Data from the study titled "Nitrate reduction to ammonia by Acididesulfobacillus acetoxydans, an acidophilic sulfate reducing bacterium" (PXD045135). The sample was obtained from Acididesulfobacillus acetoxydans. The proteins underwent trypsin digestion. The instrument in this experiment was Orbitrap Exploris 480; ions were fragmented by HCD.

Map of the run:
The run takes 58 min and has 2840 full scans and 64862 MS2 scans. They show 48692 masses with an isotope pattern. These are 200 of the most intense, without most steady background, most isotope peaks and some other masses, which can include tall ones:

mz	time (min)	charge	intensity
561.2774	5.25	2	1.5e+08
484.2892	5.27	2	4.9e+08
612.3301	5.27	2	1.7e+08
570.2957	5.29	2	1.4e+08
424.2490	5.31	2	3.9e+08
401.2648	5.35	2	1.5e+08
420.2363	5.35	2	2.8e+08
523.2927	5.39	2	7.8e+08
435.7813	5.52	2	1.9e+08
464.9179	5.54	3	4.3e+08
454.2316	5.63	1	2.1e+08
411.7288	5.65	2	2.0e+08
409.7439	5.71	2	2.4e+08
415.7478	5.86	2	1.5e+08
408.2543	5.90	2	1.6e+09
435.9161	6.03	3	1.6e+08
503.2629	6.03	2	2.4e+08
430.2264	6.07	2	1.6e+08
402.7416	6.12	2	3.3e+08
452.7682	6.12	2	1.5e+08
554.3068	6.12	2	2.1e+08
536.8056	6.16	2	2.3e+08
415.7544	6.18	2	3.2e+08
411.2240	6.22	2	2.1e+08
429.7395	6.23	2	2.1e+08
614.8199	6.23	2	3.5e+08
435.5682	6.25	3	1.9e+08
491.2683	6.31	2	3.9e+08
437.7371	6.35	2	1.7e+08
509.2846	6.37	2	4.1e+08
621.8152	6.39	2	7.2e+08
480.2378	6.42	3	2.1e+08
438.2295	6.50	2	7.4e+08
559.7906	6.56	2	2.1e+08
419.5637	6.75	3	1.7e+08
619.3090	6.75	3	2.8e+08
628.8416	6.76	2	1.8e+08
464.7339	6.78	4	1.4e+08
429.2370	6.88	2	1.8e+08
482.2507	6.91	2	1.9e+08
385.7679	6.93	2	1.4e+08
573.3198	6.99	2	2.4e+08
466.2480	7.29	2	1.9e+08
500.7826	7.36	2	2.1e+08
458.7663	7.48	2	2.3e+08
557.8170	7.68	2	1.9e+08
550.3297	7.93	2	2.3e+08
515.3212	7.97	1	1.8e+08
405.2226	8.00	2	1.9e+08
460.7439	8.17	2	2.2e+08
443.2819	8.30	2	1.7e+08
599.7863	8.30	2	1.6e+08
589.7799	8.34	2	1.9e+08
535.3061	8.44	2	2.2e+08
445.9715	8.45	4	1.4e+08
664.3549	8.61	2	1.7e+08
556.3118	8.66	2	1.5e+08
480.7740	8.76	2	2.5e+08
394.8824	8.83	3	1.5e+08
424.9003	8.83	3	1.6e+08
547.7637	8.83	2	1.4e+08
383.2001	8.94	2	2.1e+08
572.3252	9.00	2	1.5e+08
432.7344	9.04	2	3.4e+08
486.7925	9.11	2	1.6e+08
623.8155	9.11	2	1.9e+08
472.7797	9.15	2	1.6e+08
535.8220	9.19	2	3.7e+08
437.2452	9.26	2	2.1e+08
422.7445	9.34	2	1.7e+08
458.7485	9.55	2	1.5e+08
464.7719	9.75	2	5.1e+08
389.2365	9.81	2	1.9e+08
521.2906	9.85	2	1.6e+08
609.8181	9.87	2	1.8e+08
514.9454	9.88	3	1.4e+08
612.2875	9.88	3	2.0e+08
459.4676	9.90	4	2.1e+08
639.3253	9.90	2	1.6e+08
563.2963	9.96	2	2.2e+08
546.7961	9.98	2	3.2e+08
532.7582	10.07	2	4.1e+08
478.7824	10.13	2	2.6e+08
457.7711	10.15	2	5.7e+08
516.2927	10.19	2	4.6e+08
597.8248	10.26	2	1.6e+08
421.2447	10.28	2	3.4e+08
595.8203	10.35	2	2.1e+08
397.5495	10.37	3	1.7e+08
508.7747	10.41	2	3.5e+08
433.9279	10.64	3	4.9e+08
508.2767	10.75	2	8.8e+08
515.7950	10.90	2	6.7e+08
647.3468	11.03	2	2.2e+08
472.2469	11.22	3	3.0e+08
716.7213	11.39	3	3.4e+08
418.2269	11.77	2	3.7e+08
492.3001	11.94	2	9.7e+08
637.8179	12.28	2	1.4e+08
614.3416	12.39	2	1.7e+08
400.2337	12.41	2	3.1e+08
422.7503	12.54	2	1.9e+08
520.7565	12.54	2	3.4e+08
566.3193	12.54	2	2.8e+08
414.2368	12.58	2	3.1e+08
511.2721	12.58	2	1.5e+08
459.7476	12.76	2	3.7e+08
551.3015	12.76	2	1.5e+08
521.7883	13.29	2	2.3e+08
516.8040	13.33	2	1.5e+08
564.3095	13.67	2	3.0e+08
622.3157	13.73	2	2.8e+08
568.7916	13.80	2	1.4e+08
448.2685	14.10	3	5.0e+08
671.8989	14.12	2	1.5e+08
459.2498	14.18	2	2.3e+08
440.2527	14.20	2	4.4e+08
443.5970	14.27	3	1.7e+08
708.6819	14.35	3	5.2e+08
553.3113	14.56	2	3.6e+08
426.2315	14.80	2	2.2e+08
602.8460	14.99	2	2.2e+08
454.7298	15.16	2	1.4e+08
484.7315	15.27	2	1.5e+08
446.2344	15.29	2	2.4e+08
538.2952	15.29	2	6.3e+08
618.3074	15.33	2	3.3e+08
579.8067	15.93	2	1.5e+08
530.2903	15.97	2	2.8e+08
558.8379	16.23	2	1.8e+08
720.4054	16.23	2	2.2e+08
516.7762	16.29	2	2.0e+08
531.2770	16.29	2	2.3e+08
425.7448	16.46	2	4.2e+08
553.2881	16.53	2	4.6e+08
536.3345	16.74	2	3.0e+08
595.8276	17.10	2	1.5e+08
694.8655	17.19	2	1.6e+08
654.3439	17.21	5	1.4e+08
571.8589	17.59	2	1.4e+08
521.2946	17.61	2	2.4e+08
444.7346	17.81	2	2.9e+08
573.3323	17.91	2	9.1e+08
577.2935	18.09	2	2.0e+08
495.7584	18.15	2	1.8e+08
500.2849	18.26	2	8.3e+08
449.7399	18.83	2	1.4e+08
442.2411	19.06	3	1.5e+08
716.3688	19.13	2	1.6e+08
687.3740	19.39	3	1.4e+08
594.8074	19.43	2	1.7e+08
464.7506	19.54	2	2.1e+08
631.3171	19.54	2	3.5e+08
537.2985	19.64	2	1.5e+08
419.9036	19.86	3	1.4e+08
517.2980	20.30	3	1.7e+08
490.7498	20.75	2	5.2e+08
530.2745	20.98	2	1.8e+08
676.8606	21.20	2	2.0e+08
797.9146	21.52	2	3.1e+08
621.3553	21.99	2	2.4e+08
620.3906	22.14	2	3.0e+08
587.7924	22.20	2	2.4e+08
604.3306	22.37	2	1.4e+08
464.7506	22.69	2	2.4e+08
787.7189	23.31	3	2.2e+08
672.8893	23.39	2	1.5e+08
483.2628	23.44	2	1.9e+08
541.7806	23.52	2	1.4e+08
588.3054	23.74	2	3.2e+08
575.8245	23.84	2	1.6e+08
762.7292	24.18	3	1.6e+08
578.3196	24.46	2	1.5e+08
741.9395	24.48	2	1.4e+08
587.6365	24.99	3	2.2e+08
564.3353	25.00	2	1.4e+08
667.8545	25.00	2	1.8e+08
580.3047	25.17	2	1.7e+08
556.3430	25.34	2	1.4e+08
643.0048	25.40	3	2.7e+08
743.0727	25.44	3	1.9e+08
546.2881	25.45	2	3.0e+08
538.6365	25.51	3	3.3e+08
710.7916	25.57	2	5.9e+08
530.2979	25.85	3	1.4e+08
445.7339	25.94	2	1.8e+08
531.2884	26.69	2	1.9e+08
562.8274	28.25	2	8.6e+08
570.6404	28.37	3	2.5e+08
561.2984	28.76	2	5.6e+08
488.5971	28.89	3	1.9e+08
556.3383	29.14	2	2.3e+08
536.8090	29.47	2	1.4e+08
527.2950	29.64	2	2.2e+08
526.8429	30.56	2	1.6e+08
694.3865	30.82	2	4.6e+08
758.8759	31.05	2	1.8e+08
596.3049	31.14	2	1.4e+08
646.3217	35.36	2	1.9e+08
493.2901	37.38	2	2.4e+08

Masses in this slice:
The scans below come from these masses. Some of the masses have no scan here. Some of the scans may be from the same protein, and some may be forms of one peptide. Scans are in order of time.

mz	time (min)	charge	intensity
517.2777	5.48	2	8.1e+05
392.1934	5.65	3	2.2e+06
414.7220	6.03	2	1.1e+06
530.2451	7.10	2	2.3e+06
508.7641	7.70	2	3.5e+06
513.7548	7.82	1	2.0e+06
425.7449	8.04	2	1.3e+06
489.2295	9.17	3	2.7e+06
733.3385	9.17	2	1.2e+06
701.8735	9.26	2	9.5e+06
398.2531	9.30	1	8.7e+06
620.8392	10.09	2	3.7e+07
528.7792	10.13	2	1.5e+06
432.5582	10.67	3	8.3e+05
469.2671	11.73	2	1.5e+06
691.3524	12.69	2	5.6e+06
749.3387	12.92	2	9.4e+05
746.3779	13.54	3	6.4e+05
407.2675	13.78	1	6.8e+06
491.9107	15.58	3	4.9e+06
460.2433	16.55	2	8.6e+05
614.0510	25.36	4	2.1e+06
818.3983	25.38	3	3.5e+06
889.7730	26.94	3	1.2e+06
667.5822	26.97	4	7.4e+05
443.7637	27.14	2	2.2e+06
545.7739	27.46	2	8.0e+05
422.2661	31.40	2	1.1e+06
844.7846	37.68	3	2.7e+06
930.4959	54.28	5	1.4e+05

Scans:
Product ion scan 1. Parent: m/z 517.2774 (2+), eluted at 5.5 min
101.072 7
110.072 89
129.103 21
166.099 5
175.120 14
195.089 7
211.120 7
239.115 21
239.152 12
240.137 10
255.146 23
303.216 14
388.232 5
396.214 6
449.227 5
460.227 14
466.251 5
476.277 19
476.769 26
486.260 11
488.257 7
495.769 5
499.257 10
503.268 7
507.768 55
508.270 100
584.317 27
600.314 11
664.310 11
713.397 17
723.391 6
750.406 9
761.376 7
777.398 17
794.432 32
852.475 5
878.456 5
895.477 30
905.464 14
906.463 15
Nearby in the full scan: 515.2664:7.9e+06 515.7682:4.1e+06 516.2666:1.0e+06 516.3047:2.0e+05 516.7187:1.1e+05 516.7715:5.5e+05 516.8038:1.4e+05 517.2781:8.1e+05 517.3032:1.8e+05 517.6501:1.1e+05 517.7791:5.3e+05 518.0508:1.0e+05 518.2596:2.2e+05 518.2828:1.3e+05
Best candidate: QKLM(ox)EVNR, 99%
Ion assignments:
101.072 7 a1
110.072 89 ?
129.103 21 ?
166.099 5 ?
175.120 14 y1
195.089 7 ?
211.120 7 ?
239.115 21 ?
239.152 12 b2-H2O
240.137 10 b2-NH3
255.146 23 ?
303.216 14 ?
388.232 5 y3
396.214 6 ?
449.227 5 ?
460.227 14 ?
466.251 5 ?
476.277 19 ?
476.769 26 ?
486.260 11 ?
488.257 7 ?
495.769 5 ?
499.257 10 y4-H2O
503.268 7 ?
507.768 55 ?
508.270 100 parent-H2O++
584.317 27 ?
600.314 11 y5-CH4SO
664.310 11 y5
713.397 17 y6-CH4SO
723.391 6 ?
750.406 9 ?
761.376 7 ?
777.398 17 y6
794.432 32 ?
852.475 5 ?
878.456 5 ?
895.477 30 ?
905.464 14 ?
906.463 15 ?

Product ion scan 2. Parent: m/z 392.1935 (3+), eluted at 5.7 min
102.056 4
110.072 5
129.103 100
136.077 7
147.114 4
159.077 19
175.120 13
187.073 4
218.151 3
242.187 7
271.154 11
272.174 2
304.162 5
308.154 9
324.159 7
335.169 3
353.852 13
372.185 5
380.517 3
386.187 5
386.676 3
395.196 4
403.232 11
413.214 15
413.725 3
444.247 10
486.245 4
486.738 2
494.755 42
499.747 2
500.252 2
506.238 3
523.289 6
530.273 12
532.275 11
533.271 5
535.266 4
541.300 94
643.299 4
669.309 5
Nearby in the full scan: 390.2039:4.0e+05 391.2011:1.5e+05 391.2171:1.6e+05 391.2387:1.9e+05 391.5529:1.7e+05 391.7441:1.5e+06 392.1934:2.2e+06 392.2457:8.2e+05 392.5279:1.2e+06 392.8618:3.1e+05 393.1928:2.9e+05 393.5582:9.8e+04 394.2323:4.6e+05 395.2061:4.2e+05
Best candidate: DAYRHEVER, 99%
Ion assignments:
102.056 4 imm(E)
110.072 5 imm(H)
129.103 100 ?
136.077 7 imm(Y)
147.114 4 ?
159.077 19 a2
175.120 13 y1
187.073 4 b2
218.151 3 ?
242.187 7 ?
271.154 11 ?
272.174 2 ?
304.162 5 y2
308.154 9 ?
324.159 7 ?
335.169 3 y5++
353.852 13 y8+++
372.185 5 ?
380.517 3 ?
386.187 5 parent-H2O+++
386.676 3 b6++
395.196 4 ?
403.232 11 y3
413.214 15 ?
413.725 3 ?
444.247 10 ?
486.245 4 y7-NH3++
486.738 2 ?
494.755 42 y7++
499.747 2 ?
500.252 2 ?
506.238 3 b4
523.289 6 ?
530.273 12 y8++
532.275 11 y4
533.271 5 ?
535.266 4 ?
541.300 94 ?
643.299 4 b5
669.309 5 ?

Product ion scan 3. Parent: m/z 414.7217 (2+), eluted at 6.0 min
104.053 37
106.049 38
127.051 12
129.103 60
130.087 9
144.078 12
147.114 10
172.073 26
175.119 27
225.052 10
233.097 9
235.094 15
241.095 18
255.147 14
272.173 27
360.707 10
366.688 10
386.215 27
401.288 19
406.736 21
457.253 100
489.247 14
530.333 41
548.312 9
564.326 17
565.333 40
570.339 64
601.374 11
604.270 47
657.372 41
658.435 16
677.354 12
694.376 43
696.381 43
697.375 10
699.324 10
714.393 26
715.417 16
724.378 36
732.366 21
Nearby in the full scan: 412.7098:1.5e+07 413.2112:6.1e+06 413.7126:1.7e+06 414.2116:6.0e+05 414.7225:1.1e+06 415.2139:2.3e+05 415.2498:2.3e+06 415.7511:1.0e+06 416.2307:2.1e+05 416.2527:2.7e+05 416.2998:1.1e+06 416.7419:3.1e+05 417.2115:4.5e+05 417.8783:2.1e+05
Best candidate: NGSLANPR, 99%
Ion assignments:
104.053 37 ?
106.049 38 ?
127.051 12 ?
129.103 60 ?
130.087 9 ?
144.078 12 a2
147.114 10 ?
172.073 26 b2
175.119 27 y1
225.052 10 ?
233.097 9 ?
235.094 15 ?
241.095 18 b3-H2O
255.147 14 y2-NH3
272.173 27 y2
360.707 10 ?
366.688 10 ?
386.215 27 y3
401.288 19 ?
406.736 21 ?
457.253 100 y4
489.247 14 ?
530.333 41 ?
548.312 9 ?
564.326 17 ?
565.333 40 ?
570.339 64 y5
601.374 11 ?
604.270 47 ?
657.372 41 y6
658.435 16 ?
677.354 12 ?
694.376 43 ?
696.381 43 y7-H2O
697.375 10 ?
699.324 10 ?
714.393 26 y7
715.417 16 ?
724.378 36 ?
732.366 21 ?

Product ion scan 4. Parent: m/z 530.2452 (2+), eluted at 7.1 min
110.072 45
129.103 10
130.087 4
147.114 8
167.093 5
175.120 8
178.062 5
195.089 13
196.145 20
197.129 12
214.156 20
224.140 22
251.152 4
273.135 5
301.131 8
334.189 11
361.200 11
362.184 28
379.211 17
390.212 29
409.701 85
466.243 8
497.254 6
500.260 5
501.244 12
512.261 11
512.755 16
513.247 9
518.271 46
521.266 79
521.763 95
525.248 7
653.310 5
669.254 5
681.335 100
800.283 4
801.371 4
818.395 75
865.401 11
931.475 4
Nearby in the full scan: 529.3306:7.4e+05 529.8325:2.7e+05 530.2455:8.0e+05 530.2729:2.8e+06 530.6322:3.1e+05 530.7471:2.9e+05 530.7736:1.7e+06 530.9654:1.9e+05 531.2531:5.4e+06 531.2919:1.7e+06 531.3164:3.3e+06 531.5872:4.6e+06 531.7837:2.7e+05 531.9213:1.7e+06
Best candidate: GHSEEEMIK, 90%
Ion assignments:
110.072 45 imm(H)
129.103 10 y1-H2O
130.087 4 y1-NH3
147.114 8 y1
167.093 5 a2
175.120 8 ?
178.062 5 ?
195.089 13 b2
196.145 20 ?
197.129 12 ?
214.156 20 ?
224.140 22 ?
251.152 4 ?
273.135 5 ?
301.131 8 ?
334.189 11 ?
361.200 11 ?
362.184 28 ?
379.211 17 ?
390.212 29 ?
409.701 85 ?
466.243 8 ?
497.254 6 ?
500.260 5 ?
501.244 12 ?
512.261 11 ?
512.755 16 ?
513.247 9 ?
518.271 46 ?
521.266 79 ?
521.763 95 ?
525.248 7 ?
653.310 5 ?
669.254 5 b6
681.335 100 ?
800.283 4 ?
801.371 4 ?
818.395 75 ?
865.401 11 y7
931.475 4 ?

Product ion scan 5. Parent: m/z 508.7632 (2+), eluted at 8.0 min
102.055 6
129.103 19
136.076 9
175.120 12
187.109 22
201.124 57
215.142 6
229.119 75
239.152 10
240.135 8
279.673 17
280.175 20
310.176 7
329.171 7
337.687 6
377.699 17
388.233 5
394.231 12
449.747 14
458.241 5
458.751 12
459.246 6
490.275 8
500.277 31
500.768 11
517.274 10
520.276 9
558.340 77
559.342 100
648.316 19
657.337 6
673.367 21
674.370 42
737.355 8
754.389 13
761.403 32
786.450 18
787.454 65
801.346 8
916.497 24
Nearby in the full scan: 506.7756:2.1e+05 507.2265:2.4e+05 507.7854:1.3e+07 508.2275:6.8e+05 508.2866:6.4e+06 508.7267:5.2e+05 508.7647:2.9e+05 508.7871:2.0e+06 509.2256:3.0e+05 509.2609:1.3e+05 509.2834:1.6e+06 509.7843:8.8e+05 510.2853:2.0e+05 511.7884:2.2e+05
Best candidate: (pyro)-QKLM(ox)EVNR, 90%
Ion assignments:
102.055 6 imm(E)
129.103 19 ?
136.076 9 ?
175.120 12 y1
187.109 22 ?
201.124 57 ?
215.142 6 ?
229.119 75 ?
239.152 10 ?
240.135 8 b2
279.673 17 ?
280.175 20 ?
310.176 7 ?
329.171 7 ?
337.687 6 ?
377.699 17 ?
388.233 5 y3
394.231 12 ?
449.747 14 ?
458.241 5 ?
458.751 12 ?
459.246 6 ?
490.275 8 ?
500.277 31 ?
500.768 11 ?
517.274 10 y4
520.276 9 ?
558.340 77 ?
559.342 100 ?
648.316 19 ?
657.337 6 ?
673.367 21 ?
674.370 42 ?
737.355 8 ?
754.389 13 ?
761.403 32 ?
786.450 18 ?
787.454 65 ?
801.346 8 ?
916.497 24 ?

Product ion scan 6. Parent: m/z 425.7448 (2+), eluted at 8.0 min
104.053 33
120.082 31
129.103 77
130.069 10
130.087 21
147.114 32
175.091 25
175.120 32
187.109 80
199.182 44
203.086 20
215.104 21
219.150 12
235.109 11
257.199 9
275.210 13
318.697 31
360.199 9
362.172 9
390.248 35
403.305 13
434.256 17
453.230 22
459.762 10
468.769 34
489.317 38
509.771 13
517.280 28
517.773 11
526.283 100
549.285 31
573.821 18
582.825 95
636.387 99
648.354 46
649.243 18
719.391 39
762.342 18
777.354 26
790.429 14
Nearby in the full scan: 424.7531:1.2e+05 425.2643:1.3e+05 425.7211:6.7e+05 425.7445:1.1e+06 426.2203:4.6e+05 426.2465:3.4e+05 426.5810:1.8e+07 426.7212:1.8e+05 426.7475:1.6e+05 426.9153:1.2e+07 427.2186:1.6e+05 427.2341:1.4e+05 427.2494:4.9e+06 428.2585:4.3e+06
Best candidate: DVFVSKR, 95%
Ion assignments:
104.053 33 ?
120.082 31 imm(F)
129.103 77 ?
130.069 10 ?
130.087 21 ?
147.114 32 ?
175.091 25 ?
175.120 32 y1
187.109 80 a2
199.182 44 ?
203.086 20 ?
215.104 21 b2
219.150 12 ?
235.109 11 ?
257.199 9 ?
275.210 13 ?
318.697 31 y5++
360.199 9 ?
362.172 9 b3
390.248 35 y3
403.305 13 ?
434.256 17 ?
453.230 22 ?
459.762 10 ?
468.769 34 ?
489.317 38 y4
509.771 13 ?
517.280 28 ?
517.773 11 ?
526.283 100 ?
549.285 31 ?
573.821 18 ?
582.825 95 ?
636.387 99 y5
648.354 46 ?
649.243 18 ?
719.391 39 ?
762.342 18 ?
777.354 26 ?
790.429 14 ?

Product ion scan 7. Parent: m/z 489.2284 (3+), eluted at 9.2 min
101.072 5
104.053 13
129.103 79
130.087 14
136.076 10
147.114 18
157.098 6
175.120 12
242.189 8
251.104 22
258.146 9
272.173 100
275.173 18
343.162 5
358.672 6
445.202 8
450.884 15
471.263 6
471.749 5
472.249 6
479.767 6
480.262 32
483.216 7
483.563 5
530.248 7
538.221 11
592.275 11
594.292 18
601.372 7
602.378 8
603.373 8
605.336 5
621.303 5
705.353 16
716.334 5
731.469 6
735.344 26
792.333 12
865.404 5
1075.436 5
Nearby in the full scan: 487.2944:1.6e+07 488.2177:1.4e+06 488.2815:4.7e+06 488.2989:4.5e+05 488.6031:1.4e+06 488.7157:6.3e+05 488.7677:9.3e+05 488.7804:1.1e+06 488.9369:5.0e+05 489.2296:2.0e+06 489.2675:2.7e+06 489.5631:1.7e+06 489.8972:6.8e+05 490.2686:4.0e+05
Against scan 4, the neutral mass is about 406.19 Da heavier. The peaks in common include scan 4's y1 and y7. Shifted by that mass: that scan's b6 to 1075.436 (b9 here).
Best candidate: DYKGHSEEEMIK, 90%
Ion assignments:
101.072 5 ?
104.053 13 imm(M)
129.103 79 y1-H2O
130.087 14 y1-NH3
136.076 10 imm(Y)
147.114 18 y1
157.098 6 ?
175.120 12 ?
242.189 8 y2-H2O
251.104 22 a2
258.146 9 ?
272.173 100 ?
275.173 18 ?
343.162 5 ?
358.672 6 ?
445.202 8 ?
450.884 15 y11+++
471.263 6 ?
471.749 5 ?
472.249 6 ?
479.767 6 ?
480.262 32 ?
483.216 7 ?
483.563 5 ?
530.248 7 y9++
538.221 11 b9++
592.275 11 ?
594.292 18 y10++
601.372 7 ?
602.378 8 ?
603.373 8 ?
605.336 5 ?
621.303 5 ?
705.353 16 ?
716.334 5 ?
731.469 6 ?
735.344 26 ?
792.333 12 ?
865.404 5 y7
1075.436 5 b9

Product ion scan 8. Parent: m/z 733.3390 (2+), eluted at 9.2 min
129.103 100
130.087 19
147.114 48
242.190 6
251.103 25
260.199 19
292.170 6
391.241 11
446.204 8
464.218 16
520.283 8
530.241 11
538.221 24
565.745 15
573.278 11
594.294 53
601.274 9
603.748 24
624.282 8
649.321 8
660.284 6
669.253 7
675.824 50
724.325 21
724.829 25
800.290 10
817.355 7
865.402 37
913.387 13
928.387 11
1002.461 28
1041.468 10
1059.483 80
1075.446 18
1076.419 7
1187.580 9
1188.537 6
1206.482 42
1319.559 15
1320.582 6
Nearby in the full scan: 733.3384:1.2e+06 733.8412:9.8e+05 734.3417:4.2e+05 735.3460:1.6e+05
The same neutral mass as scan 7, at another charge and at about the same time. The peaks in common include that scan's b9, b9++, y1, y7, y9++ and y10++.
Best candidate: DYKGHSEEEMIK, 99%
Ion assignments:
129.103 100 y1-H2O
130.087 19 y1-NH3
147.114 48 y1
242.190 6 ?
251.103 25 a2
260.199 19 y2
292.170 6 ?
391.241 11 y3
446.204 8 b4-H2O
464.218 16 b4
520.283 8 y4
530.241 11 y9++
538.221 24 b9++
565.745 15 ?
573.278 11 a5
594.294 53 y10++
601.274 9 b5
603.748 24 b10++
624.282 8 ?
649.321 8 y5
660.284 6 b11++
669.253 7 ?
675.824 50 y11++
724.325 21 parent-H2O++
724.829 25 parent-NH3++
800.290 10 ?
817.355 7 b7
865.402 37 y7
913.387 13 ?
928.387 11 b8-H2O
1002.461 28 y8
1041.468 10 y9-H2O
1059.483 80 y9
1075.446 18 b9
1076.419 7 ?
1187.580 9 y10
1188.537 6 ?
1206.482 42 b10
1319.559 15 b11
1320.582 6 ?

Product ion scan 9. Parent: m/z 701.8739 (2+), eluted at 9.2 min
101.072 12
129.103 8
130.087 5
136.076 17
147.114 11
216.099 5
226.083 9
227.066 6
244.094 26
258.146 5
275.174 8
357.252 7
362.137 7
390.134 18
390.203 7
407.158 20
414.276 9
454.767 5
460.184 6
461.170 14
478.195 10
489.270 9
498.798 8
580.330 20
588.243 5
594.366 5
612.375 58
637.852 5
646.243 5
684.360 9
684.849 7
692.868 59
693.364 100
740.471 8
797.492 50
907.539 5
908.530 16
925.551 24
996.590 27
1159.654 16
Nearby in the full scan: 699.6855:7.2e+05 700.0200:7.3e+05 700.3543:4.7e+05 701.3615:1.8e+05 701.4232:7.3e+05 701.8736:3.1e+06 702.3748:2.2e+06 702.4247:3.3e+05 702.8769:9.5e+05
Best candidate: QDYAQGKPTGPLK, 99%
Ion assignments:
101.072 12 a1
129.103 8 y1-H2O
130.087 5 y1-NH3
136.076 17 imm(Y)
147.114 11 y1
216.099 5 a2
226.083 9 b2-H2O
227.066 6 b2-NH3
244.094 26 b2
258.146 5 ?
275.174 8 ?
357.252 7 y3
362.137 7 ?
390.134 18 b3-NH3
390.203 7 ?
407.158 20 b3
414.276 9 y4
454.767 5 y9-NH3++
460.184 6 b4-H2O
461.170 14 b4-NH3
478.195 10 b4
489.270 9 ?
498.798 8 y10++
580.330 20 y11++
588.243 5 b5-H2O
594.366 5 y6-H2O
612.375 58 y6
637.852 5 ?
646.243 5 ?
684.360 9 ?
684.849 7 ?
692.868 59 parent-H2O++
693.364 100 parent-NH3++
740.471 8 y7
797.492 50 y8
907.539 5 y9-H2O
908.530 16 y9-NH3
925.551 24 y9
996.590 27 y10
1159.654 16 y11

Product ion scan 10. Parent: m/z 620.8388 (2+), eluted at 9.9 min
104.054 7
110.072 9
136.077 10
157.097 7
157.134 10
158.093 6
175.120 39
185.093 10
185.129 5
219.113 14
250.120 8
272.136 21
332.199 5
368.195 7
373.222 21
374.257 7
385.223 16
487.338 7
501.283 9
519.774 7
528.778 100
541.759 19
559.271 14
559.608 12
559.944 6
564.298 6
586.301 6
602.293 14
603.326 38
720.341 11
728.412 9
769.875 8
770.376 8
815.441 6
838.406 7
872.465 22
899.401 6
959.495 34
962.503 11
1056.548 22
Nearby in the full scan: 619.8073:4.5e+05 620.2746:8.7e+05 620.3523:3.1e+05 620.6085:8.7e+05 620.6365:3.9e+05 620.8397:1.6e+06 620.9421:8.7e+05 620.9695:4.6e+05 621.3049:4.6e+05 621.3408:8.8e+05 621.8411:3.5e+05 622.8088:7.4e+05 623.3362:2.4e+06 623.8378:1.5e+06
Best candidate: LAPSGSNLQPTR, 99%
Ion assignments:
104.054 7 ?
110.072 9 ?
136.077 10 ?
157.097 7 internal PS-CO
157.134 10 a2
158.093 6 y1-NH3
175.120 39 y1
185.093 10 internal PS
185.129 5 b2
219.113 14 ?
250.120 8 ?
272.136 21 ?
332.199 5 ?
368.195 7 ?
373.222 21 y3
374.257 7 ?
385.223 16 ?
487.338 7 ?
501.283 9 y4
519.774 7 y10-H2O++
528.778 100 y10++
541.759 19 ?
559.271 14 ?
559.608 12 ?
559.944 6 ?
564.298 6 y11++
586.301 6 ?
602.293 14 ?
603.326 38 ?
720.341 11 ?
728.412 9 y6
769.875 8 ?
770.376 8 ?
815.441 6 y7
838.406 7 ?
872.465 22 y8
899.401 6 ?
959.495 34 y9
962.503 11 ?
1056.548 22 y10

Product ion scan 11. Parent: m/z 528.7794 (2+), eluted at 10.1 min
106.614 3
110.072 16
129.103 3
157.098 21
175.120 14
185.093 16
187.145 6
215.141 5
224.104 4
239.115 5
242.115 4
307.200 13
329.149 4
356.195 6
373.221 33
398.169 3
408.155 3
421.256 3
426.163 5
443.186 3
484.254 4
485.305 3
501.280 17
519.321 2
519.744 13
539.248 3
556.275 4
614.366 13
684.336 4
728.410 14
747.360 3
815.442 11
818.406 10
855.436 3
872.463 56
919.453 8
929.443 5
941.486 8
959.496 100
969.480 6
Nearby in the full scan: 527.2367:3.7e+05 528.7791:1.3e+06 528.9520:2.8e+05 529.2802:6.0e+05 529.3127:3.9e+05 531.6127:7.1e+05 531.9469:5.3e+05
Against scan 10, this peptide measures about 184.12 Da lighter. Recurring here: scan 10's y1, y3, y4, y6, y7, y8 and y9.
Best candidate: PSGSNLQPTR, 99%
Ion assignments:
106.614 3 ?
110.072 16 ?
129.103 3 ?
157.098 21 a2
175.120 14 y1
185.093 16 b2
187.145 6 ?
215.141 5 ?
224.104 4 b3-H2O
239.115 5 ?
242.115 4 b3
307.200 13 ?
329.149 4 b4
356.195 6 y3-NH3
373.221 33 y3
398.169 3 ?
408.155 3 ?
421.256 3 ?
426.163 5 b5-NH3
443.186 3 b5
484.254 4 y4-NH3
485.305 3 ?
501.280 17 y4
519.321 2 ?
519.744 13 ?
539.248 3 b6-NH3
556.275 4 b6
614.366 13 y5
684.336 4 b7
728.410 14 y6
747.360 3 ?
815.442 11 y7
818.406 10 ?
855.436 3 y8-NH3
872.463 56 y8
919.453 8 ?
929.443 5 ?
941.486 8 y9-H2O
959.496 100 y9
969.480 6 ?

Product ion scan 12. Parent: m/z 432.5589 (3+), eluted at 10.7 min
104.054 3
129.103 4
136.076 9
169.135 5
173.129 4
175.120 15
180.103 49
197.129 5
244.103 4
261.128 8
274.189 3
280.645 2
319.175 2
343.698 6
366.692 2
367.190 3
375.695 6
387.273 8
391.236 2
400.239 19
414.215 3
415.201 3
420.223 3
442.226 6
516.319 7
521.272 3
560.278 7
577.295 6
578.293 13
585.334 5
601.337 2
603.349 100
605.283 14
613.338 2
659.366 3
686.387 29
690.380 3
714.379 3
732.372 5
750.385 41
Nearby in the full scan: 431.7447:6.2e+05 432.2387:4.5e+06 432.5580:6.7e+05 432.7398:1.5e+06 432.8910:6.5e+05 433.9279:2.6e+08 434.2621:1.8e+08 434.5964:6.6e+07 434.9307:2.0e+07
Best candidate: RPGMYIGTTGSR, 99%
Ion assignments:
104.054 3 imm(M)
129.103 4 ?
136.076 9 imm(Y)
169.135 5 ?
173.129 4 ?
175.120 15 y1
180.103 49 ?
197.129 5 ?
244.103 4 ?
261.128 8 ?
274.189 3 ?
280.645 2 y6-H2O++
319.175 2 y3
343.698 6 ?
366.692 2 ?
367.190 3 ?
375.695 6 ?
387.273 8 ?
391.236 2 ?
400.239 19 ?
414.215 3 ?
415.201 3 ?
420.223 3 y4
442.226 6 b4
516.319 7 ?
521.272 3 y5
560.278 7 y6-H2O
577.295 6 ?
578.293 13 y6
585.334 5 ?
601.337 2 ?
603.349 100 ?
605.283 14 ?
613.338 2 ?
659.366 3 ?
686.387 29 ?
690.380 3 ?
714.379 3 ?
732.372 5 ?
750.385 41 ?
Probably mixed in: IM(ox)SELVR, 2+, precursor 432.24. Ions: b2 261.128, y2 274.189, y3 387.273, y4 516.319, y5 603.349, y6 750.385

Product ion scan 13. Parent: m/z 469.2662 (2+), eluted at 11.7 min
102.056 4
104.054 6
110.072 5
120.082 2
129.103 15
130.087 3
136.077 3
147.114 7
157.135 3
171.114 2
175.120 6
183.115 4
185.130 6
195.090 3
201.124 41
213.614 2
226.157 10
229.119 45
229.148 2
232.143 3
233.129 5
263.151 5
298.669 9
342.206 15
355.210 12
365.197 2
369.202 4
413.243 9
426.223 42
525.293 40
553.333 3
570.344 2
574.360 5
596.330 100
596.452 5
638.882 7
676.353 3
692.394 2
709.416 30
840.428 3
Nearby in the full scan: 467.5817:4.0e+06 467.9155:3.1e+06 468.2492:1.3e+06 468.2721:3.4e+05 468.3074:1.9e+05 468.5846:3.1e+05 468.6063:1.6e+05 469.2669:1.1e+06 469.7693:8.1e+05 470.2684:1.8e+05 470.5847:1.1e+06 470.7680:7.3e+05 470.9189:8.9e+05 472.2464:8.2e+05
Best candidate: DLIAVGHGR, 99%
Ion assignments:
102.056 4 ?
104.054 6 ?
110.072 5 imm(H)
120.082 2 ?
129.103 15 ?
130.087 3 ?
136.077 3 ?
147.114 7 ?
157.135 3 internal IA-CO
171.114 2 internal AV
175.120 6 y1
183.115 4 ?
185.130 6 internal IA
195.090 3 internal GH
201.124 41 a2
213.614 2 y4++
226.157 10 ?
229.119 45 b2
229.148 2 ?
232.143 3 y2
233.129 5 ?
263.151 5 y5++
298.669 9 y6++
342.206 15 b3
355.210 12 y7++
365.197 2 internal AVGH
369.202 4 y3
413.243 9 b4
426.223 42 y4
525.293 40 y5
553.333 3 ?
570.344 2 ?
574.360 5 ?
596.330 100 y6
596.452 5 ?
638.882 7 ?
676.353 3 ?
692.394 2 y7-NH3
709.416 30 y7
840.428 3 ?

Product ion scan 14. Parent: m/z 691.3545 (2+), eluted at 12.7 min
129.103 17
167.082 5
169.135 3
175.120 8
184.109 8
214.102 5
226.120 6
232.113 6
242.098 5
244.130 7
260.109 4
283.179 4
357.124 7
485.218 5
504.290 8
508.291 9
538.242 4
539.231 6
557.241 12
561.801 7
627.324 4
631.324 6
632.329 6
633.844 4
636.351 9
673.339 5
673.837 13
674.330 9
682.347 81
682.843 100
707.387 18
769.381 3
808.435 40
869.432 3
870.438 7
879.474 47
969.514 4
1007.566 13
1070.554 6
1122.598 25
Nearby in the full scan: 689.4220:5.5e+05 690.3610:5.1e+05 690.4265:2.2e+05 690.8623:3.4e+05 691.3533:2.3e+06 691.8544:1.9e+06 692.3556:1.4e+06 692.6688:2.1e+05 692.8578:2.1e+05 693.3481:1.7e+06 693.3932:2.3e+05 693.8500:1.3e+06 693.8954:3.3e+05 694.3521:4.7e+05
Best candidate: QMDKATAQGYLR, 99%
Ion assignments:
129.103 17 ?
167.082 5 ?
169.135 3 ?
175.120 8 y1
184.109 8 ?
214.102 5 ?
226.120 6 ?
232.113 6 a2
242.098 5 b2-H2O
244.130 7 internal DK
260.109 4 b2
283.179 4 ?
357.124 7 b3-H2O
485.218 5 b4-H2O
504.290 8 y9++
508.291 9 y4
538.242 4 ?
539.231 6 ?
557.241 12 b5-NH3
561.801 7 y10++
627.324 4 y11++
631.324 6 ?
632.329 6 ?
633.844 4 ?
636.351 9 y5
673.339 5 ?
673.837 13 ?
674.330 9 ?
682.347 81 parent-H2O++
682.843 100 parent-NH3++
707.387 18 y6
769.381 3 ?
808.435 40 y7
869.432 3 ?
870.438 7 ?
879.474 47 y8
969.514 4 ?
1007.566 13 y9
1070.554 6 ?
1122.598 25 y10

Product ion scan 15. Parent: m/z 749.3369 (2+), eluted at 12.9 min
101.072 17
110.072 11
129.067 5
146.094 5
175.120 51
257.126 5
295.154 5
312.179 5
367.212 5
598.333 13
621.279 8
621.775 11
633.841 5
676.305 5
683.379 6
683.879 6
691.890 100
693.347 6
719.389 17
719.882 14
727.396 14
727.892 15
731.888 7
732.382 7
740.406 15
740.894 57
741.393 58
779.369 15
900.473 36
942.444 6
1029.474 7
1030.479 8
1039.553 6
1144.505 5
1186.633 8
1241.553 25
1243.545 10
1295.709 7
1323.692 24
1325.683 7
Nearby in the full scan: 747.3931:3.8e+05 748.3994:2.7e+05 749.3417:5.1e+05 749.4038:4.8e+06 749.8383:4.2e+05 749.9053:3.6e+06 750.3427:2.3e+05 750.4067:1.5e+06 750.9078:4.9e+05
Best candidate: AGQPDSYSPAYGER, 99%
Ion assignments:
101.072 17 a2
110.072 11 ?
129.067 5 b2
146.094 5 ?
175.120 51 y1
257.126 5 b3
295.154 5 ?
312.179 5 ?
367.212 5 ?
598.333 13 ?
621.279 8 y11++
621.775 11 y11++ iso1
633.841 5 ?
676.305 5 y12-H2O++
683.379 6 ?
683.879 6 ?
691.890 100 ?
693.347 6 ?
719.389 17 ?
719.882 14 ?
727.396 14 ?
727.892 15 ?
731.888 7 ?
732.382 7 ?
740.406 15 ?
740.894 57 ?
741.393 58 ?
779.369 15 y7
900.473 36 ?
942.444 6 y8
1029.474 7 y9
1030.479 8 y9 iso1
1039.553 6 ?
1144.505 5 y10
1186.633 8 ?
1241.553 25 y11
1243.545 10 ?
1295.709 7 ?
1323.692 24 ?
1325.683 7 ?
Probably mixed in: DVGGLRPYQVTHR, 2+, precursor 749.40. Ions: y2 312.179, b6 598.333, y7 900.473, b11 1186.633, b12 1323.692

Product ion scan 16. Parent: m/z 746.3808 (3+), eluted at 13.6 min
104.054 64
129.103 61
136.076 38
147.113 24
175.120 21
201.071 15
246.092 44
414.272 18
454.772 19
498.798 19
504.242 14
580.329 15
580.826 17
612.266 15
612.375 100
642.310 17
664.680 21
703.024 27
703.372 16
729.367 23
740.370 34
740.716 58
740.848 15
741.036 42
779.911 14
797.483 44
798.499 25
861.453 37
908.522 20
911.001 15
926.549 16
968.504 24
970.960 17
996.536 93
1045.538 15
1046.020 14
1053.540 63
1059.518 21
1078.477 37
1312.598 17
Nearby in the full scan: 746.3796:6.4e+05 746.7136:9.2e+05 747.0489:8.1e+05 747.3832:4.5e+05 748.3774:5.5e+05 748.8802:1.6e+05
Compared with scan 9, the neutral mass is about 834.39 Da heavier. Recurring here: scan 9's y1, y4, y6, y8, y10++ and y11++. Shifted by that mass: that scan's b2 to 1078.477 (b9 here), b4 to 1312.598 (b11 here).
Best candidate: MNGNVYRQDYAQGKPTGPLK, 99%
Ion assignments:
104.054 64 imm(M)
129.103 61 y1-H2O
136.076 38 imm(Y)
147.113 24 y1
175.120 21 ?
201.071 15 ?
246.092 44 b2
414.272 18 y4
454.772 19 y9-NH3++
498.798 19 y10++
504.242 14 ?
580.329 15 y11++
580.826 17 y11++ iso1
612.266 15 b10-H2O++
612.375 100 y6
642.310 17 ?
664.680 21 y18+++
703.024 27 ?
703.372 16 ?
729.367 23 ?
740.370 34 parent-H2O+++
740.716 58 ?
740.848 15 ?
741.036 42 ?
779.911 14 y14++
797.483 44 y8
798.499 25 ?
861.453 37 y15++
908.522 20 y9-NH3
911.001 15 y16++
926.549 16 ?
968.504 24 ?
970.960 17 ?
996.536 93 y18++
1045.538 15 ?
1046.020 14 b19++
1053.540 63 y19++
1059.518 21 ?
1078.477 37 b9
1312.598 17 b11

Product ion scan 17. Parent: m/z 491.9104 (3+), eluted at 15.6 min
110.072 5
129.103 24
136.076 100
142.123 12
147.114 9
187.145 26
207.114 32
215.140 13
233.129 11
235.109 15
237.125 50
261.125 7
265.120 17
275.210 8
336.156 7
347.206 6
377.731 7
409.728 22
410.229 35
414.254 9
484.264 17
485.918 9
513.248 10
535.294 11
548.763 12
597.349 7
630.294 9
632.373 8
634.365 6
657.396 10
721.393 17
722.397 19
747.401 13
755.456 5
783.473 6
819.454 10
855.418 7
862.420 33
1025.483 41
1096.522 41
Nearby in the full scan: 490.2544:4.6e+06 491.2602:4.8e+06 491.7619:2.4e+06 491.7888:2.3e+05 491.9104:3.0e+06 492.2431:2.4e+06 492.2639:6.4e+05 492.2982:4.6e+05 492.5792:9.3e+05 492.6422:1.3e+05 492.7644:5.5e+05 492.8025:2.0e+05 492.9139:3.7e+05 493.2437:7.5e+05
Best candidate: ITYAYDDDELKK, 99%
Ion assignments:
110.072 5 ?
129.103 24 y1-H2O
136.076 100 imm(Y)
142.123 12 ?
147.114 9 y1
187.145 26 a2
207.114 32 internal YA-CO
215.140 13 b2
233.129 11 ?
235.109 15 internal YA
237.125 50 internal TY-CO
261.125 7 ?
265.120 17 internal TY
275.210 8 y2
336.156 7 internal TYA
347.206 6 ?
377.731 7 ?
409.728 22 ?
410.229 35 ?
414.254 9 ?
484.264 17 ?
485.918 9 ?
513.248 10 y8++
535.294 11 ?
548.763 12 y9++
597.349 7 ?
630.294 9 y10++
632.373 8 ?
634.365 6 ?
657.396 10 ?
721.393 17 ?
722.397 19 ?
747.401 13 ?
755.456 5 ?
783.473 6 ?
819.454 10 ?
855.418 7 ?
862.420 33 y7
1025.483 41 y8
1096.522 41 y9

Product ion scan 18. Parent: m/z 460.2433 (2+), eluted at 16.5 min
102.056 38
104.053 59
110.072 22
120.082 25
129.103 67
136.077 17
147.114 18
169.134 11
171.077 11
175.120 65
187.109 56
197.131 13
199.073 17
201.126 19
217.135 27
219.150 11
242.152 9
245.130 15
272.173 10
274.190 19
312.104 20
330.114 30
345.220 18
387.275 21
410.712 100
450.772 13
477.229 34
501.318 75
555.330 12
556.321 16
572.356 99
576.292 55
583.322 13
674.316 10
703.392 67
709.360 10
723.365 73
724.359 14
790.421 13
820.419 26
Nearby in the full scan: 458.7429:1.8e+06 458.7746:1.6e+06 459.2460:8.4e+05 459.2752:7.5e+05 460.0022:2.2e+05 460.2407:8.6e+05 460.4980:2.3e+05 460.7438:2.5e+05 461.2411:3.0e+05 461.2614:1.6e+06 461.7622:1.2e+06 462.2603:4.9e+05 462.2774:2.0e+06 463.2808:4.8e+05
Best candidate: ESMANLVR, 90%
Ion assignments:
102.056 38 a1
104.053 59 imm(M)
110.072 22 ?
120.082 25 ?
129.103 67 ?
136.077 17 ?
147.114 18 ?
169.134 11 ?
171.077 11 ?
175.120 65 y1
187.109 56 ?
197.131 13 ?
199.073 17 b2-H2O
201.126 19 ?
217.135 27 ?
219.150 11 ?
242.152 9 ?
245.130 15 ?
272.173 10 ?
274.190 19 y2
312.104 20 ?
330.114 30 b3-H2O
345.220 18 ?
387.275 21 y3
410.712 100 ?
450.772 13 ?
477.229 34 ?
501.318 75 y4
555.330 12 y5-NH3
556.321 16 ?
572.356 99 y5
576.292 55 ?
583.322 13 ?
674.316 10 ?
703.392 67 y6
709.360 10 ?
723.365 73 ?
724.359 14 ?
790.421 13 y7
820.419 26 ?

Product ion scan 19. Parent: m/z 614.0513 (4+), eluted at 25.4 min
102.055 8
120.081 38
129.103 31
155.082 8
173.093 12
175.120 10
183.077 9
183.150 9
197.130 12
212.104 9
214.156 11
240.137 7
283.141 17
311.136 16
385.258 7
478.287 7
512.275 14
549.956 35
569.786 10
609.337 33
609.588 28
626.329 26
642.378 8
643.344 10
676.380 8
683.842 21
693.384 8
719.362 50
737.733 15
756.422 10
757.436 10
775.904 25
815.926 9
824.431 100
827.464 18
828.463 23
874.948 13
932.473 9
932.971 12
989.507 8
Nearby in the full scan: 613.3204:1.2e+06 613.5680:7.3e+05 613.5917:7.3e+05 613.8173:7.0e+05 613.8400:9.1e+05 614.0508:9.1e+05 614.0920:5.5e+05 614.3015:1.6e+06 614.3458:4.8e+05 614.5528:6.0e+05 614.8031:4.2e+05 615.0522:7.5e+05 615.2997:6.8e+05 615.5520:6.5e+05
Best candidate: EAGAFNDTPLADLDSKDYAQRR, 99%
Ion assignments:
102.055 8 a1
120.081 38 imm(F)
129.103 31 ?
155.082 8 ?
173.093 12 a2
175.120 10 y1
183.077 9 b2-H2O
183.150 9 ?
197.130 12 ?
212.104 9 ?
214.156 11 ?
240.137 7 ?
283.141 17 ?
311.136 16 b4-H2O
385.258 7 ?
478.287 7 ?
512.275 14 y8++
549.956 35 y14+++
569.786 10 y9++
609.337 33 ?
609.588 28 ?
626.329 26 y10++
642.378 8 ?
643.344 10 ?
676.380 8 ?
683.842 21 y11++
693.384 8 y5
719.362 50 y12++
737.733 15 ?
756.422 10 ?
757.436 10 ?
775.904 25 y13++
815.926 9 ?
824.431 100 y14++
827.464 18 ?
828.463 23 ?
874.948 13 y15++
932.473 9 y16++
932.971 12 y16++ iso1
989.507 8 ?

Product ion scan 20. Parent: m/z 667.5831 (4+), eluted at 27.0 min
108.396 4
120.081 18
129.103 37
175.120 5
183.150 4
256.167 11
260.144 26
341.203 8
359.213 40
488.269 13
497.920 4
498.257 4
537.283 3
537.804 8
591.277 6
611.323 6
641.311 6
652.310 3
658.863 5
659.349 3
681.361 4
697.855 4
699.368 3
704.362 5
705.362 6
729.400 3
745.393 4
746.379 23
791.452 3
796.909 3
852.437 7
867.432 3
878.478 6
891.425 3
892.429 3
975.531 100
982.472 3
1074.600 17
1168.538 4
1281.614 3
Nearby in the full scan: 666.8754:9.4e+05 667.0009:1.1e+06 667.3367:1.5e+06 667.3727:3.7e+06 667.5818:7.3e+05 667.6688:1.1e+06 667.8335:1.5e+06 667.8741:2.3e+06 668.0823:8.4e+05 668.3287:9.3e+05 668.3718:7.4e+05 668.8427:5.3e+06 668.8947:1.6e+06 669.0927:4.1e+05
Best candidate: ELKEAGAFNDTPLADLDSKDYAQR, 90%
Ion assignments:
108.396 4 ?
120.081 18 imm(F)
129.103 37 ?
175.120 5 y1
183.150 4 ?
256.167 11 ?
260.144 26 ?
341.203 8 ?
359.213 40 ?
488.269 13 ?
497.920 4 y13+++
498.257 4 y13+++ iso1
537.283 3 y4
537.804 8 ?
591.277 6 ?
611.323 6 ?
641.311 6 y11++
652.310 3 y5
658.863 5 ?
659.349 3 ?
681.361 4 b7-H2O
697.855 4 y12++
699.368 3 b7
704.362 5 ?
705.362 6 ?
729.400 3 ?
745.393 4 ?
746.379 23 y13++
791.452 3 ?
796.909 3 y14++
852.437 7 ?
867.432 3 y7
878.478 6 ?
891.425 3 ?
892.429 3 b17-NH3++
975.531 100 ?
982.472 3 y8
1074.600 17 ?
1168.538 4 ?
1281.614 3 y11
Probably mixed in: MKVPSFELQVR, 2+, precursor 667.37. Ions: b2 260.144, b3 359.213, y7 878.478, y8 975.531, y9 1074.600

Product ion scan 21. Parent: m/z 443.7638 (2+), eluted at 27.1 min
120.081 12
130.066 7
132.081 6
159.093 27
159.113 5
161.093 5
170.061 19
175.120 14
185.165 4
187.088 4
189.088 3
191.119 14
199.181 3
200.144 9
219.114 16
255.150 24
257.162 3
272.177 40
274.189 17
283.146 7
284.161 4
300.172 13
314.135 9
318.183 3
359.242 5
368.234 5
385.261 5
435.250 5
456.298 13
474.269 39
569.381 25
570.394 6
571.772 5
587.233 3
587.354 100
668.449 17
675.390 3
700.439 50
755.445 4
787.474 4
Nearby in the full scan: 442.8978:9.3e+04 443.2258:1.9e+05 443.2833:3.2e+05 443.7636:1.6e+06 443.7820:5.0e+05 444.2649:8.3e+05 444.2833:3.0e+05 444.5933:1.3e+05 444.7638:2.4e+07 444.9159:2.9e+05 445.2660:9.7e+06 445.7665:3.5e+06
Best candidate: WLIAEVR, 99%
Ion assignments:
120.081 12 ?
130.066 7 ?
132.081 6 ?
159.093 27 imm(W)
159.113 5 ?
161.093 5 ?
170.061 19 ?
175.120 14 y1
185.165 4 ?
187.088 4 ?
189.088 3 ?
191.119 14 ?
199.181 3 ?
200.144 9 ?
219.114 16 ?
255.150 24 ?
257.162 3 y2-NH3
272.177 40 a2
274.189 17 y2
283.146 7 ?
284.161 4 ?
300.172 13 b2
314.135 9 ?
318.183 3 ?
359.242 5 ?
368.234 5 ?
385.261 5 a3
435.250 5 parent-NH3++
456.298 13 ?
474.269 39 y4
569.381 25 ?
570.394 6 ?
571.772 5 ?
587.233 3 ?
587.354 100 y5
668.449 17 ?
675.390 3 ?
700.439 50 y6
755.445 4 ?
787.474 4 ?
Probably mixed in: AFVLAPLR, 2+, precursor 443.78. Ions: b2 219.114, b3 318.183, y4 456.298, y5 569.381, y6 668.449

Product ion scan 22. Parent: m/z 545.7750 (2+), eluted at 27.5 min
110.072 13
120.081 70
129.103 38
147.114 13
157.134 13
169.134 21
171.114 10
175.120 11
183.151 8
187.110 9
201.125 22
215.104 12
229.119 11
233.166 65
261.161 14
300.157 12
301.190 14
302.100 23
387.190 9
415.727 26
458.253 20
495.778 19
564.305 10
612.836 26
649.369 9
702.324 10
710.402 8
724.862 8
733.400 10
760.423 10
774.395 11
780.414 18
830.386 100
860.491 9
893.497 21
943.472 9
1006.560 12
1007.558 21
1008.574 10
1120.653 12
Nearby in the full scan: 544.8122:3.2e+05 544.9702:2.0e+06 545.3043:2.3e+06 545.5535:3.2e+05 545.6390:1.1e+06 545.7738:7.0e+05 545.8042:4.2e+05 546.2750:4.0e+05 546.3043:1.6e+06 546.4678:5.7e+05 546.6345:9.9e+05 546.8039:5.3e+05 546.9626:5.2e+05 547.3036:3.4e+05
Best candidate: FLGAEDWPR, 99%
Ion assignments:
110.072 13 ?
120.081 70 imm(F)
129.103 38 ?
147.114 13 ?
157.134 13 ?
169.134 21 ?
171.114 10 internal LG
175.120 11 y1
183.151 8 ?
187.110 9 ?
201.125 22 ?
215.104 12 ?
229.119 11 ?
233.166 65 a2
261.161 14 b2
300.157 12 ?
301.190 14 ?
302.100 23 ?
387.190 9 y6++
415.727 26 ?
458.253 20 y3
495.778 19 ?
564.305 10 ?
612.836 26 ?
649.369 9 ?
702.324 10 y5
710.402 8 ?
724.862 8 ?
733.400 10 ?
760.423 10 ?
774.395 11 ?
780.414 18 ?
830.386 100 y7
860.491 9 ?
893.497 21 ?
943.472 9 y8
1006.560 12 ?
1007.558 21 ?
1008.574 10 ?
1120.653 12 ?

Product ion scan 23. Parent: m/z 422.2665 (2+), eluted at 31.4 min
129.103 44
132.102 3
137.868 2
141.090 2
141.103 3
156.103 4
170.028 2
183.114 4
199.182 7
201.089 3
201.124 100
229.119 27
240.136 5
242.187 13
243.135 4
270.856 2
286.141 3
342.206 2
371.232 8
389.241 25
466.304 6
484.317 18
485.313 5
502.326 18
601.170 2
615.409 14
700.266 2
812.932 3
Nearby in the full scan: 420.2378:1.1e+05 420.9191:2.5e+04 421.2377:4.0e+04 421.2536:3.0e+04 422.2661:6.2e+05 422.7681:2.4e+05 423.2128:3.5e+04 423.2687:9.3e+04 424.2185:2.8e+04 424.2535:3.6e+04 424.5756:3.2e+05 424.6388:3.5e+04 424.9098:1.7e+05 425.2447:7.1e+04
Best candidate: DLLLKEL, 98%
Ion assignments:
129.103 44 ?
132.102 3 y1
137.868 2 ?
141.090 2 ?
141.103 3 ?
156.103 4 ?
170.028 2 ?
183.114 4 ?
199.182 7 ?
201.089 3 ?
201.124 100 a2
229.119 27 b2
240.136 5 ?
242.187 13 internal LK
243.135 4 y2-H2O
270.856 2 ?
286.141 3 ?
342.206 2 b3
371.232 8 y3-H2O
389.241 25 y3
466.304 6 ?
484.317 18 y4-H2O
485.313 5 ?
502.326 18 y4
601.170 2 ?
615.409 14 y5
700.266 2 ?
812.932 3 ?

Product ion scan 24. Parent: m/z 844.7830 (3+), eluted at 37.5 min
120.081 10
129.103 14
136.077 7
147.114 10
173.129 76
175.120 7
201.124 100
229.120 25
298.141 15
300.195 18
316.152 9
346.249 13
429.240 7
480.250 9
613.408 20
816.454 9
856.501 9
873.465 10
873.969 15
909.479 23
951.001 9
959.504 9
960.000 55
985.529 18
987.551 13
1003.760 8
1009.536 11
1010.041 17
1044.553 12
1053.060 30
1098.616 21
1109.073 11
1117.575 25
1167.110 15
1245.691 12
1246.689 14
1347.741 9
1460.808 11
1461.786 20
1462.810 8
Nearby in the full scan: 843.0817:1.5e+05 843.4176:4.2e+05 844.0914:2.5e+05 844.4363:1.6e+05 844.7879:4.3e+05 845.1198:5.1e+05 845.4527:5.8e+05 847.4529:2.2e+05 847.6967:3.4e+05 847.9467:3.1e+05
Best candidate: SIVESVTADGLNTFLEENPAVAKK, 99%
Ion assignments:
120.081 10 imm(F)
129.103 14 y1-H2O
136.077 7 ?
147.114 10 y1
173.129 76 a2
175.120 7 ?
201.124 100 b2
229.120 25 internal VE
298.141 15 internal VES-H2O
300.195 18 b3
316.152 9 internal VES
346.249 13 y3
429.240 7 b4
480.250 9 ?
613.408 20 y6
816.454 9 ?
856.501 9 y8
873.465 10 y16++
873.969 15 y16++ iso1
909.479 23 ?
951.001 9 y18-NH3++
959.504 9 y18++
960.000 55 ?
985.529 18 y9
987.551 13 ?
1003.760 8 ?
1009.536 11 ?
1010.041 17 ?
1044.553 12 ?
1053.060 30 ?
1098.616 21 y10
1109.073 11 ?
1117.575 25 ?
1167.110 15 ?
1245.691 12 y11
1246.689 14 y11 iso1
1347.741 9 ?
1460.808 11 y13
1461.786 20 ?
1462.810 8 ?

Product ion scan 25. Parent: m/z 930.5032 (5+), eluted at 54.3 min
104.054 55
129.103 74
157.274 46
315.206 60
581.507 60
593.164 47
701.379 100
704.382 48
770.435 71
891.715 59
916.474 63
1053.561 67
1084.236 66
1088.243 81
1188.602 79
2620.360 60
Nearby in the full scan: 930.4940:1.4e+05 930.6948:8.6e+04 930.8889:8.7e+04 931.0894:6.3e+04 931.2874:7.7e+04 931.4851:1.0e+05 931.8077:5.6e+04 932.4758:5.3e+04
Best candidate: unidentified

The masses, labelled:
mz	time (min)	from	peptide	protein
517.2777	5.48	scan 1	QKLM(ox)EVNR	histidine kinase (A0A8S0X5Q2)
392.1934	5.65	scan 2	DAYRHEVER	Glycosyltransferase family 36 (A0A8S0WYD3)
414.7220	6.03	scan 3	NGSLANPR	Glycosyltransferase family 36 (A0A8S0WYD3)
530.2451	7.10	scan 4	GHSEEEMIK	histidine kinase (A0A8S0X5Q2)
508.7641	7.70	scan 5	(pyro)-QKLM(ox)EVNR	histidine kinase (A0A8S0X5Q2)
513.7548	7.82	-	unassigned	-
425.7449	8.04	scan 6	DVFVSKR	Glycosyltransferase family 36 (A0A8S0WYD3)
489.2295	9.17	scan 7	DYKGHSEEEMIK	histidine kinase (A0A8S0X5Q2)
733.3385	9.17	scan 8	DYKGHSEEEMIK	histidine kinase (A0A8S0X5Q2)
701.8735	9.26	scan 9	QDYAQGKPTGPLK	gyrB
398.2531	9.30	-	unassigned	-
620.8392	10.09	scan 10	LAPSGSNLQPTR	Nitroreductase family (A0A8S0XV88)
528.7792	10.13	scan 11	PSGSNLQPTR	Nitroreductase family (A0A8S0XV88)
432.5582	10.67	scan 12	RPGMYIGTTGSR	gyrB
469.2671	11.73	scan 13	DLIAVGHGR	Glycosyltransferase family 36 (A0A8S0WYD3)
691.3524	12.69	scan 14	QMDKATAQGYLR	Nitroreductase family (A0A8S0XV88)
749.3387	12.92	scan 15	AGQPDSYSPAYGER	Glycosyltransferase family 36 (A0A8S0WYD3)
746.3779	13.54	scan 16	MNGNVYRQDYAQGKPTGPLK	gyrB
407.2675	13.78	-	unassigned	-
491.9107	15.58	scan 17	ITYAYDDDELKK	gyrB
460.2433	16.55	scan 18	ESMANLVR	Glycosyltransferase family 36 (A0A8S0WYD3)
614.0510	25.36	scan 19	EAGAFNDTPLADLDSKDYAQRR	Nitroreductase family (A0A8S0XV88)
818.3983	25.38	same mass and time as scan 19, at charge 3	EAGAFNDTPLADLDSKDYAQRR	Nitroreductase family (A0A8S0XV88)
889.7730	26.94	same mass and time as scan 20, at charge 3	ELKEAGAFNDTPLADLDSKDYAQR	Nitroreductase family (A0A8S0XV88)
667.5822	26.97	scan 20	ELKEAGAFNDTPLADLDSKDYAQR	Nitroreductase family (A0A8S0XV88)
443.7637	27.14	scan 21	WLIAEVR	gyrB
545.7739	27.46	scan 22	FLGAEDWPR	Glycosyltransferase family 36 (A0A8S0WYD3)
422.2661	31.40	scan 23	DLLLKEL	Nitroreductase family (A0A8S0XV88)
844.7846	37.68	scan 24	SIVESVTADGLNTFLEENPAVAKK	gyrB
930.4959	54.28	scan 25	unassigned	-

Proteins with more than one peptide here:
- Scans 1, 4, 5, 7 and 8: 3 peptides of histidine kinase (DEACI_2520, A0A8S0X5Q2). These scans cover residues 67-86 of its 378 residues.
- Scans 2, 3, 6, 13, 15, 18 and 22: 7 peptides of Glycosyltransferase family 36 (DEACI_2088, A0A8S0WYD3). These scans cover residues 224-237, 294-302, 331-339, 1543-1550, 2058-2066, 2189-2195 and 2482-2489 of its 3060 residues.
- Scans 9, 12, 16, 17, 21 and 24: 6 peptides of DNA gyrase subunit B (gyrB, A0A8S0WL58). These scans cover residues 63-74, 169-195, 388-411 and 583-594 of its 674 residues.
- Scans 10, 11, 14, 19, 20 and 23: 6 peptides of Nitroreductase family (DEACI_0747, A0A8S0XV88). These scans cover residues 35-46, 93-129 and 196-202 of its 202 residues.